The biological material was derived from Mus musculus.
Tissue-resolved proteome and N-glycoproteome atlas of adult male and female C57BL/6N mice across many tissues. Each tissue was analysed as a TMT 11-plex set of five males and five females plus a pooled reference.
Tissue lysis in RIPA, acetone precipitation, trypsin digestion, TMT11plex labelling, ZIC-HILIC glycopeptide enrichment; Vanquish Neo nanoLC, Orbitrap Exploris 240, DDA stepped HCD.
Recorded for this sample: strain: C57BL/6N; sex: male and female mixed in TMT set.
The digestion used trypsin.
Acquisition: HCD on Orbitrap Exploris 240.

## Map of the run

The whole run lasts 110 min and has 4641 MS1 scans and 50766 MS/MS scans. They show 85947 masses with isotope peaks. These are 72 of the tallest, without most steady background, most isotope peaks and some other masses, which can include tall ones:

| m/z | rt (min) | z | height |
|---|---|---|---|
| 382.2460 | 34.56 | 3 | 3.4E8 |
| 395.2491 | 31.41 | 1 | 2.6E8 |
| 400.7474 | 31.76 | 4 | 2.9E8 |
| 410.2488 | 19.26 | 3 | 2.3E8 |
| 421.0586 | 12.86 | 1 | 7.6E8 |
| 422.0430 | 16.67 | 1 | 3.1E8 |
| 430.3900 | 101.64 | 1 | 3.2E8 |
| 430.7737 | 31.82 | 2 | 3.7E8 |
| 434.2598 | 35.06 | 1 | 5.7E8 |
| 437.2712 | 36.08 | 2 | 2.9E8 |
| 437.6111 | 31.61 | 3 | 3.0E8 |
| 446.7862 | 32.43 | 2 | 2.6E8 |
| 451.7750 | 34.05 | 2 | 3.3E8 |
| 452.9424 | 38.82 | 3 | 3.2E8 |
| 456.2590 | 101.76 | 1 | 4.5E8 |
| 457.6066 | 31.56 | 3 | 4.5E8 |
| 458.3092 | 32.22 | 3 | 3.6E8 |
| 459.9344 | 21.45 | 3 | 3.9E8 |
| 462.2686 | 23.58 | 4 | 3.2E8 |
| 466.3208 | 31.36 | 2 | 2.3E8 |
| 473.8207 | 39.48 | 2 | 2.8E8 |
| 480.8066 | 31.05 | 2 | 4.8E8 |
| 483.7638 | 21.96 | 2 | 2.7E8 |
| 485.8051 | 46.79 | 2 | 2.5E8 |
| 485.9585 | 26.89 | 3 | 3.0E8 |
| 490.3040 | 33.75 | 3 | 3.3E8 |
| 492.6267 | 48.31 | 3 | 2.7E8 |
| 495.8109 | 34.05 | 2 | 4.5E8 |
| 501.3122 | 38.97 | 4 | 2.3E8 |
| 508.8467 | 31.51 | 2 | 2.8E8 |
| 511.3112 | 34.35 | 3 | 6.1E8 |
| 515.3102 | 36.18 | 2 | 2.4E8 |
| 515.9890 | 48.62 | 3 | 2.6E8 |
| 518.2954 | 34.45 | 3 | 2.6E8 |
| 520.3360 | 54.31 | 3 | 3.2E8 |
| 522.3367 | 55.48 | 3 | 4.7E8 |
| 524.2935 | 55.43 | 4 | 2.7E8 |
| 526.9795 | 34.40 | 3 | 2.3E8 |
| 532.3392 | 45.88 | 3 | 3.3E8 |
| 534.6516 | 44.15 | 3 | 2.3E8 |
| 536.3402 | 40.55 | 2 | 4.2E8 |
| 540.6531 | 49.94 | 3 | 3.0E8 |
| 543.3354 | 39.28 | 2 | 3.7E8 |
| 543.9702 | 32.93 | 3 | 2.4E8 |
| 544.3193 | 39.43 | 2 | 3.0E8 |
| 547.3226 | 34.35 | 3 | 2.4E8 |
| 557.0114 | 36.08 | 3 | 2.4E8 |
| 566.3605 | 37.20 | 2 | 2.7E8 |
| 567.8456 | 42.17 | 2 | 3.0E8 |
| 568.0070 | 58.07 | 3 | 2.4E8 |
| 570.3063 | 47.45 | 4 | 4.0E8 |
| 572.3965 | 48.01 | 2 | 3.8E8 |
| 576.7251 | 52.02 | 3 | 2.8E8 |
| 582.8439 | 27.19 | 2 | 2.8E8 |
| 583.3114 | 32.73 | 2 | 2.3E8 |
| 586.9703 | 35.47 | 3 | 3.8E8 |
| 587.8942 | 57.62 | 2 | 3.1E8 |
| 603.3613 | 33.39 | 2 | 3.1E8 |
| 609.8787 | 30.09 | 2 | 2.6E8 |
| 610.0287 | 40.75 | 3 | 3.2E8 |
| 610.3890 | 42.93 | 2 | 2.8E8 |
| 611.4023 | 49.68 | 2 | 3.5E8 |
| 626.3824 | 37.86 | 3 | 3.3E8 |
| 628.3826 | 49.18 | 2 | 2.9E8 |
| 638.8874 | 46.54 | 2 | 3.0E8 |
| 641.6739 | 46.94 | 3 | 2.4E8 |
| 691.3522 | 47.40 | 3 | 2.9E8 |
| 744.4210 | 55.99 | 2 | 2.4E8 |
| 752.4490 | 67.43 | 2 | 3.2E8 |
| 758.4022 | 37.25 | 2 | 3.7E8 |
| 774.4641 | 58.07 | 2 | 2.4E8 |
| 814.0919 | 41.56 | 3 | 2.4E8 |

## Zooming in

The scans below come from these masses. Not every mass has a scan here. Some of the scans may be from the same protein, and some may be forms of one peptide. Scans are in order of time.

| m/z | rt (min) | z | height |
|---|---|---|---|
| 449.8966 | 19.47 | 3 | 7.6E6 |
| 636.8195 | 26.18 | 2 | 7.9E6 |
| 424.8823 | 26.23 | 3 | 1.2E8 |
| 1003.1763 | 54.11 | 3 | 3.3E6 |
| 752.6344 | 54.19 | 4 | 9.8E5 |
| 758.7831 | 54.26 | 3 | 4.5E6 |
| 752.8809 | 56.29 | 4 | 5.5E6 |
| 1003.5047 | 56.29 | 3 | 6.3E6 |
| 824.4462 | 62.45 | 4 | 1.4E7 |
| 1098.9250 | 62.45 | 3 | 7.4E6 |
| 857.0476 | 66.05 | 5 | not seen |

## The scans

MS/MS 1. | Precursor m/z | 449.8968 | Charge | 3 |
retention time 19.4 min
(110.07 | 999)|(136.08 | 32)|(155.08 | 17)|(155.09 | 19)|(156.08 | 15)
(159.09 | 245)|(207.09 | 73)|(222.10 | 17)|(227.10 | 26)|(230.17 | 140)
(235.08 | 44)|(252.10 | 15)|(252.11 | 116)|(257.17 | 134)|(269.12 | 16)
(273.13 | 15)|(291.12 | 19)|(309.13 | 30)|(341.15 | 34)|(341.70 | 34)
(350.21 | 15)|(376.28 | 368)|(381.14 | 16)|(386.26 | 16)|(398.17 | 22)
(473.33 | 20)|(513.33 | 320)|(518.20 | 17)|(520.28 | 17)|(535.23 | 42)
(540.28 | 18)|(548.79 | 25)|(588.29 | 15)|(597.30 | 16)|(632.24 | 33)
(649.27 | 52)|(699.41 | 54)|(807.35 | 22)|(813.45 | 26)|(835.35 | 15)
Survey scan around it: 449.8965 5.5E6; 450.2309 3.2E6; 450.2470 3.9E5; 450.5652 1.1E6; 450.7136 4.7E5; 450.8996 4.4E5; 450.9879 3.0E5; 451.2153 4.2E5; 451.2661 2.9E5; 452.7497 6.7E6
Ion assignments: y1 376.28, y2 513.33, y2 2+ 257.17, y3 699.41, y3 2+ 350.21, y4 813.45, y6 2+ 520.28, y7 2+ 548.79, b2 252.11, b3 309.13, b5 535.23, b6 649.27, b7 835.35, y3-NH3 2+ 341.70, y7-NH3 2+ 540.28, y8-NH3 2+ 597.30, b2-NH3 235.08, b3-H2O 291.12, b5-NH3 518.20, b6-NH3 632.24, a7 807.35, int(GP) 155.08, int(PE) 227.10, int(NGP) 269.12, int(PEN) 341.15, int(NGPE) 398.17, immonium H 110.07, immonium W 159.09, whole tag 230.17
First choice: HNGPENWHK[TMT6plex] (99%)
From: Carbonic anhydrase 2 (Ca2, P00920)

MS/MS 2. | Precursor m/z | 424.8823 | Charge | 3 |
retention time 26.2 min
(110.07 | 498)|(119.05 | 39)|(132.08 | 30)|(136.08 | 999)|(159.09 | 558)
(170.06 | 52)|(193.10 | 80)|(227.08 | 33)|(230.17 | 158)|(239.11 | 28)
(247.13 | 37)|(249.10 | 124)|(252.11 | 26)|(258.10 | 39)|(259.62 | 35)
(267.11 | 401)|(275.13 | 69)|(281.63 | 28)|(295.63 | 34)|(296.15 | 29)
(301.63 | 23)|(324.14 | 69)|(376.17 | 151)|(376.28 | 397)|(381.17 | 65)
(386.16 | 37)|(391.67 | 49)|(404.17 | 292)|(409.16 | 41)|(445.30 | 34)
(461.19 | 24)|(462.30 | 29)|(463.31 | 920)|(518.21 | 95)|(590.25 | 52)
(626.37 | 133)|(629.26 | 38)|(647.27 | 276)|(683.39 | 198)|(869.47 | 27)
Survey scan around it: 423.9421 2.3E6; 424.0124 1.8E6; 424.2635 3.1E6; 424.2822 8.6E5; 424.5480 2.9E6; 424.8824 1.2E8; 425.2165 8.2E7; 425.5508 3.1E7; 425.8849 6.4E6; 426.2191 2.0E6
Ion assignments: y1 376.28, y2 463.31, y3 626.37, y4 683.39, y5 869.47, b2 267.11, b3 404.17, b4 590.25, b4 2+ 295.63, b5 647.27, b5 2+ 324.14, y2-H2O 445.30, b2-H2O 249.10, b3-H2O 386.16, b5-H2O 629.26, a2 239.11, a3 376.17, int(HH-CO) 247.13, int(HH) 275.13, int(HWG) 381.17, immonium H 110.07, immonium Y 136.08, immonium W 159.09, whole tag 230.17
First choice: [Acetyl]-SHHWGYSK[TMT6plex] (99%)
From: Carbonic anhydrase 2 (Ca2, P00920)

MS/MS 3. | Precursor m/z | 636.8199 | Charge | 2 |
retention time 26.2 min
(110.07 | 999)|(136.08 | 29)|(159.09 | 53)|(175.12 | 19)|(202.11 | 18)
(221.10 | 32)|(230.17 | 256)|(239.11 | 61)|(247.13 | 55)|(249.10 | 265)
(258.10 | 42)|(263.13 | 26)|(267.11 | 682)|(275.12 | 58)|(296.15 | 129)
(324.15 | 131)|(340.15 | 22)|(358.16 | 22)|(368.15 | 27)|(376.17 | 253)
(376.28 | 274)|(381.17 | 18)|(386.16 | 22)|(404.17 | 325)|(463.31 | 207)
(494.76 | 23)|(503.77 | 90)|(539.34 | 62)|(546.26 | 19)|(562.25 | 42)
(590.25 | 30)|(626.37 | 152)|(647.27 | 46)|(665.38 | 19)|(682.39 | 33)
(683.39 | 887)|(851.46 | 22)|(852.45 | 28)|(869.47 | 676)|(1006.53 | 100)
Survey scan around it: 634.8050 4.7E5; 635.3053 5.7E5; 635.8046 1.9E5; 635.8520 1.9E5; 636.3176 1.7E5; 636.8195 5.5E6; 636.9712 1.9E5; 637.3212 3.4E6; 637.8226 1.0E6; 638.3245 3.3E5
Same neutral mass as scan 2, in a different charge state and at about the same time. Shared peaks include that scan's b3, b4, b5, y1, y2, y3, y4 and y5.
Ion assignments: y1 376.28, y2 463.31, y3 626.37, y4 683.39, y5 869.47, y6 1006.53, y6 2+ 503.77, b2 267.11, b3 404.17, b4 590.25, b5 647.27, y4-H2O 665.38, y5-H2O 851.46, y6-H2O 2+ 494.76, b2-H2O 249.10, b3-H2O 386.16, a2 239.11, a3 376.17, a4 562.25, int(HH-CO) 247.13, int(HH) 275.12, int(HW-CO) 296.15, int(HW) 324.15, int(HWG) 381.17, immonium H 110.07, immonium Y 136.08, immonium W 159.09, whole tag 230.17
First choice: [Acetyl]-SHHWGYSK[TMT6plex] (99%)
From: Carbonic anhydrase 2 (Ca2, P00920)

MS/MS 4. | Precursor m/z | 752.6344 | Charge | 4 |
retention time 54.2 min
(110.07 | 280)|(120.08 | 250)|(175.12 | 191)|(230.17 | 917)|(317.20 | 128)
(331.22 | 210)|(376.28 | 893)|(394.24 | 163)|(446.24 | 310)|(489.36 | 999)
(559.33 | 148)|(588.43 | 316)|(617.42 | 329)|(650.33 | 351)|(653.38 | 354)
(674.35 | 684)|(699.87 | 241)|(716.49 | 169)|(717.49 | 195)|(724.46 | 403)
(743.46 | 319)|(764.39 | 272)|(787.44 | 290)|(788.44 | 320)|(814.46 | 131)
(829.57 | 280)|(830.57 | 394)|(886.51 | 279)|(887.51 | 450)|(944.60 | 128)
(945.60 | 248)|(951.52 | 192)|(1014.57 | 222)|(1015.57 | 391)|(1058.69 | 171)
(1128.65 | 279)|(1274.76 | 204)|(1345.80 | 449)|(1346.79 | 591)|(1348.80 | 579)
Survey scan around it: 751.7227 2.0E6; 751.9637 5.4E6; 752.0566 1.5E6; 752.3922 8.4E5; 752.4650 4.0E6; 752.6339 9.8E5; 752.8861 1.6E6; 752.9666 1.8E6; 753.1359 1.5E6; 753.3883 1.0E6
Ion assignments: y1 376.28, y2 489.36, y3 588.43, b1 317.20, b6 814.46, b7 951.52, b10 2+ 650.33, b11 2+ 699.87, b12 2+ 764.39, immonium H 110.07, immonium F 120.08, whole tag 230.17
First choice: [TMT6plex]-SIVNNGHSFNVEFDDSQDNAVLK[TMT6plex] (90%)
From: Carbonic anhydrase 2 (Ca2, P00920)
Another precursor seems to contribute: [TMT6plex]-SEIDLVQIK[TMT6plex] [z=2] - b2 446.24, b3 559.33, y3 617.42, b4 674.35, y4 716.49, b5 787.44, y5 829.57, b6 886.51, y6 944.60, b7 1014.57

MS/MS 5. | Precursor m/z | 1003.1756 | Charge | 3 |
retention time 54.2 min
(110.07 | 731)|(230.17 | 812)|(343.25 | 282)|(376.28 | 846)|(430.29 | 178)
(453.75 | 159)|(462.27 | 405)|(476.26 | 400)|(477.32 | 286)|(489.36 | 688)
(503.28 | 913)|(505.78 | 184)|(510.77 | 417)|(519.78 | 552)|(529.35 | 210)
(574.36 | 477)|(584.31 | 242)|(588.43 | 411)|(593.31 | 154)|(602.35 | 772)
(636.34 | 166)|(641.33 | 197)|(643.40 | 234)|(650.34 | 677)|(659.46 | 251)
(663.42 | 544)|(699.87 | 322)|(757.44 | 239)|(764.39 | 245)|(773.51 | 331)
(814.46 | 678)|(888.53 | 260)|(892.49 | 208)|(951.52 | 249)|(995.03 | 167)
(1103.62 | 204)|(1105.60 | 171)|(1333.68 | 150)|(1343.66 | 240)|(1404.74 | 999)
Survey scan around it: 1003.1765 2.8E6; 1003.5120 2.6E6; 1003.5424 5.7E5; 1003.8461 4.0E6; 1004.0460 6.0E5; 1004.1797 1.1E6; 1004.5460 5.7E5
Same neutral mass as scan 4, at another charge and at about the same time. Shared peaks include that scan's b6, b7, b10 2+, b11 2+, b12 2+, y1, y2 and y3.
Ion assignments: y1 376.28, y2 489.36, y3 588.43, y4 659.46, y5 773.51, y6 888.53, y8 1103.62, y10 1333.68, b2 430.29, b3 529.35, b4 643.40, b5 757.44, b6 814.46, b7 951.52, b7 2+ 476.26, b8 2+ 519.78, b9 2+ 593.31, b10 2+ 650.34, b11 2+ 699.87, b12 2+ 764.39, b8-H2O 2+ 510.77, b9-H2O 2+ 584.31, b10-H2O 2+ 641.33, immonium H 110.07, whole tag 230.17
First choice: [TMT6plex]-SIVNNGHSFNVEFDDSQDNAVLK[TMT6plex] (99%)
From: Carbonic anhydrase 2 (Ca2, P00920)

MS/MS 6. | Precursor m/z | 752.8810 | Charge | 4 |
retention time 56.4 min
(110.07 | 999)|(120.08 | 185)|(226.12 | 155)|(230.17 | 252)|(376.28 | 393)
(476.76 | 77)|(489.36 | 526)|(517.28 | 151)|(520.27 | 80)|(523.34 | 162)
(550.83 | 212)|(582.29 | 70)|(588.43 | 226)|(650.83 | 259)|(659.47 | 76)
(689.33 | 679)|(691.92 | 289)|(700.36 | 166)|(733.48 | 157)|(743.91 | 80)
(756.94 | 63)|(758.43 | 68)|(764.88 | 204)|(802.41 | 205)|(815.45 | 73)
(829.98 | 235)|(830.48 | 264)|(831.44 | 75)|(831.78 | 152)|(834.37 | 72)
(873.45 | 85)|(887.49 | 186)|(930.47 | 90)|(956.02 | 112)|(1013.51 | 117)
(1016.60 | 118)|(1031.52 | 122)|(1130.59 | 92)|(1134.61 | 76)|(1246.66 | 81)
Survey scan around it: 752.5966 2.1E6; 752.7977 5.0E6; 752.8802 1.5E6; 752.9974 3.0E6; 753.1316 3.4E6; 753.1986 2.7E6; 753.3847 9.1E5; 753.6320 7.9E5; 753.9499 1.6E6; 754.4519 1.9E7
Against scan 4, the neutral mass is about 0.99 Da heavier. The peaks in common include that scan's y1, y2 and y3. Moved by the same mass, divided by the ion's charge: scan 4's b6 to 815.45, b10 2+ to 650.83, b11 2+ to 700.36, b12 2+ to 764.88.
Ion assignments: y1 376.28, y2 489.36, y3 588.43, y4 659.47, y7 1016.60, b5 758.43, b6 815.45, b7 2+ 476.76, b8 2+ 520.27, b10 2+ 650.83, b11 2+ 700.36, b12 2+ 764.88, immonium H 110.07, immonium F 120.08, whole tag 230.17
First choice: [TMT6plex]-SIVNN[Deamidated]GHSFNVEFDDSQDNAVLK[TMT6plex] (85%); else [TMT6plex]-SIVN[Deamidated]NGHSFNVEFDDSQDNAVLK[TMT6plex] (10%)
The fragments leave the site open.
From: Carbonic anhydrase 2 (Ca2, P00920)

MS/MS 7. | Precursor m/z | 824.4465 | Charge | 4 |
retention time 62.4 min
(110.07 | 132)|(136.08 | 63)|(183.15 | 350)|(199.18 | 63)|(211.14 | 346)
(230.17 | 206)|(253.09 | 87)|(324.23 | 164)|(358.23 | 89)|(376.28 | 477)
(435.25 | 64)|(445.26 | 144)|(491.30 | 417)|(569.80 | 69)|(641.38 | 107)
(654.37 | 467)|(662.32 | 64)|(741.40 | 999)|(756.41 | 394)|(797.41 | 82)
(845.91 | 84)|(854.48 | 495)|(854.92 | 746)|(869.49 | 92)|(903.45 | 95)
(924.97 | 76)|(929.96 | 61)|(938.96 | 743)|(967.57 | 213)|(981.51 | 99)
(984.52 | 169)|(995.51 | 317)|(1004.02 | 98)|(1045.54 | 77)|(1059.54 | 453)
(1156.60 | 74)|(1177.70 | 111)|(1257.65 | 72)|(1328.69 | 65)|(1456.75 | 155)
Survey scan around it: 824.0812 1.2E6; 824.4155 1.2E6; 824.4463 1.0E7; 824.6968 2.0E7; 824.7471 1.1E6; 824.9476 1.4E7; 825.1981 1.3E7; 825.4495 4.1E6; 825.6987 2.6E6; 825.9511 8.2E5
Ion assignments: y1 376.28, y2 491.30, y3 654.37, y4 741.40, y5 854.48, y6 967.57, y8 1177.70, b1 358.23, b2 445.26, b4 641.38, b5 756.41, b6 869.49, b7 984.52, b9 1156.60, b10 1257.65, b11 1328.69, b12 1456.75, b13 2+ 797.41, b14 2+ 854.92, b15 2+ 903.45, b16 2+ 938.96, b17 2+ 995.51, b18 2+ 1059.54, b14-H2O 2+ 845.91, b16-H2O 2+ 929.96, int(PL-CO) 183.15, int(PL) 211.14, int(HD) 253.09, int(PLL) 324.23, immonium H 110.07, immonium Y 136.08, whole tag 230.17
First choice: [TMT6plex]-QSPVDIDTATAQHDPALQPLLISYDK[TMT6plex] (99%)
From: Carbonic anhydrase 2 (Ca2, P00920)

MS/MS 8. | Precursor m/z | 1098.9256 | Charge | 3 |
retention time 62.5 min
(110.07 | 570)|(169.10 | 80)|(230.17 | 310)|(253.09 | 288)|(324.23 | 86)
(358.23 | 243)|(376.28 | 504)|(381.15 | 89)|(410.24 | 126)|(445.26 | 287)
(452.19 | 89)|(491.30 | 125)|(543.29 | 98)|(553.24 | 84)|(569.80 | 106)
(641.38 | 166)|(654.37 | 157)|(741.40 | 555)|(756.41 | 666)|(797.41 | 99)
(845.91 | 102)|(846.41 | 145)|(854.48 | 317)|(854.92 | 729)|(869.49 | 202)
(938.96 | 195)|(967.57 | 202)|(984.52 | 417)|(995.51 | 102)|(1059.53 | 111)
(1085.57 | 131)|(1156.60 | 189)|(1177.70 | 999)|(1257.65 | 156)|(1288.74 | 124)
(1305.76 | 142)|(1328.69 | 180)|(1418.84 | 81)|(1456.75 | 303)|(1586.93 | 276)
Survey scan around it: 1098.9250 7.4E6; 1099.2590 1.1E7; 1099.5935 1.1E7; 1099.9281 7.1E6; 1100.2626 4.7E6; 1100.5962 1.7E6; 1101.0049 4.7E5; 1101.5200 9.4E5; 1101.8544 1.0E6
Same neutral mass as scan 7, in a different charge state and at about the same time. Recurring here: that scan's b18 2+, y1, y2, y3, y4, y5, y6 and y8.
Ion assignments: y1 376.28, y2 491.30, y3 654.37, y4 741.40, y5 854.48, y6 967.57, y8 1177.70, y9 1305.76, y10 1418.84, y12 1586.93, b1 358.23, b2 445.26, b4 641.38, b5 756.41, b6 869.49, b7 984.52, b8 1085.57, b9 1156.60, b10 1257.65, b11 1328.69, b12 1456.75, b13 2+ 797.41, b14 2+ 854.92, b16 2+ 938.96, b17 2+ 995.51, b18 2+ 1059.53, y9-NH3 1288.74, b14-H2O 2+ 845.91, b14-NH3 2+ 846.41, int(PA) 169.10, int(HD) 253.09, int(PLL) 324.23, int(QHD) 381.15, int(PALQ) 410.24, int(AQHD) 452.19, immonium H 110.07, whole tag 230.17
First choice: [TMT6plex]-QSPVDIDTATAQHDPALQPLLISYDK[TMT6plex] (99%)
From: Carbonic anhydrase 2 (Ca2, P00920)

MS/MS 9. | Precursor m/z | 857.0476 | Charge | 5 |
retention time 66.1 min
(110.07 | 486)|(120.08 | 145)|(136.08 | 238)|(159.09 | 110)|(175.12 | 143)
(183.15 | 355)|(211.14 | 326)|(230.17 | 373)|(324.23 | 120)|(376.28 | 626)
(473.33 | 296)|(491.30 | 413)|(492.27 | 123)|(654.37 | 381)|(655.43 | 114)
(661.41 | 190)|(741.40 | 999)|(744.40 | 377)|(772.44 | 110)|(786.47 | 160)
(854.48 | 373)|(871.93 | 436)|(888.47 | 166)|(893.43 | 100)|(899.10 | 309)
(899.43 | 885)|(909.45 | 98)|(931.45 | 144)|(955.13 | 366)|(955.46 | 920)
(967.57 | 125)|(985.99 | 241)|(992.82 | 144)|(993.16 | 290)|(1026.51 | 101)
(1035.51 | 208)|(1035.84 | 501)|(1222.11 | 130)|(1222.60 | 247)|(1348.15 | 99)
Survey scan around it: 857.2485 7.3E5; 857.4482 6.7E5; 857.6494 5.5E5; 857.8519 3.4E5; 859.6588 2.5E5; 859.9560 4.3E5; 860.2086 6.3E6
Relative to scan 7, the neutral mass is about 986.44 Da heavier. The peaks in common include that scan's y1, y2, y3, y4, y5 and y6. Shifted by that mass, divided by the ion's charge: that scan's b14 2+ to 1348.15 (b23 2+ here).
Ion assignments: y1 376.28, y2 491.30, y3 654.37, y4 741.40, y5 854.48, y6 967.57, b2 492.27, b6 888.47, b14 2+ 871.93, b16 2+ 985.99, b21 2+ 1222.11, b23 2+ 1348.15, b23 3+ 899.10, b24 3+ 931.45, b25 3+ 955.13, b26 3+ 992.82, b27 3+ 1035.51, int(PI-CO) 183.15, int(PI) 211.14, int(PLL) 324.23, immonium H 110.07, immonium F 120.08, immonium Y 136.08, whole tag 230.17, b23 3+ M+1 899.43, b25 3+ M+1 955.46, b26 3+ M+1 993.16, b27 3+ M+1 1035.84, b21 2+ M+1 1222.60
First choice: [TMT6plex]-DFPIAN[Deamidated]GDRQSPVDIDTATAQHDPALQPLLISYDK[TMT6plex] (85%)
From: Carbonic anhydrase 2 (Ca2, P00920)

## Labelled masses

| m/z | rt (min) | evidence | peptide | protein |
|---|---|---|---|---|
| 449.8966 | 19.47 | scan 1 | HNGPENWHK[TMT6plex] | Ca2 |
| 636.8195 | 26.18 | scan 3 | [Acetyl]-SHHWGYSK[TMT6plex] | Ca2 |
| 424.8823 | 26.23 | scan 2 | [Acetyl]-SHHWGYSK[TMT6plex] | Ca2 |
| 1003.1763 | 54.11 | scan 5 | [TMT6plex]-SIVNNGHSFNVEFDDSQDNAVLK[TMT6plex] | Ca2 |
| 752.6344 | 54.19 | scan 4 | [TMT6plex]-SIVNNGHSFNVEFDDSQDNAVLK[TMT6plex] | Ca2 |
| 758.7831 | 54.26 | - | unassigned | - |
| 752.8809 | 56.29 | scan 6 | [TMT6plex]-SIVNN[Deamidated]GHSFNVEFDDSQDNAVLK[TMT6plex] (site uncertain) | Ca2 |
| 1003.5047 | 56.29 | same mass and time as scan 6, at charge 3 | [TMT6plex]-SIVNN[Deamidated]GHSFNVEFDDSQDNAVLK[TMT6plex] (site uncertain) | Ca2 |
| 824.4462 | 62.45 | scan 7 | [TMT6plex]-QSPVDIDTATAQHDPALQPLLISYDK[TMT6plex] | Ca2 |
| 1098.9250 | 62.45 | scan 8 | [TMT6plex]-QSPVDIDTATAQHDPALQPLLISYDK[TMT6plex] | Ca2 |
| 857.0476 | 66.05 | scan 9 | [TMT6plex]-DFPIAN[Deamidated]GDRQSPVDIDTATAQHDPALQPLLISYDK[TMT6plex] | Ca2 |

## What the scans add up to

- Scans 1, 2, 3, 4, 5, 6, 7, 8 and 9: 5 peptides of Carbonic anhydrase 2 (Ca2, P00920). These scans cover residues 2-53 and 58-80 of its 260 residues.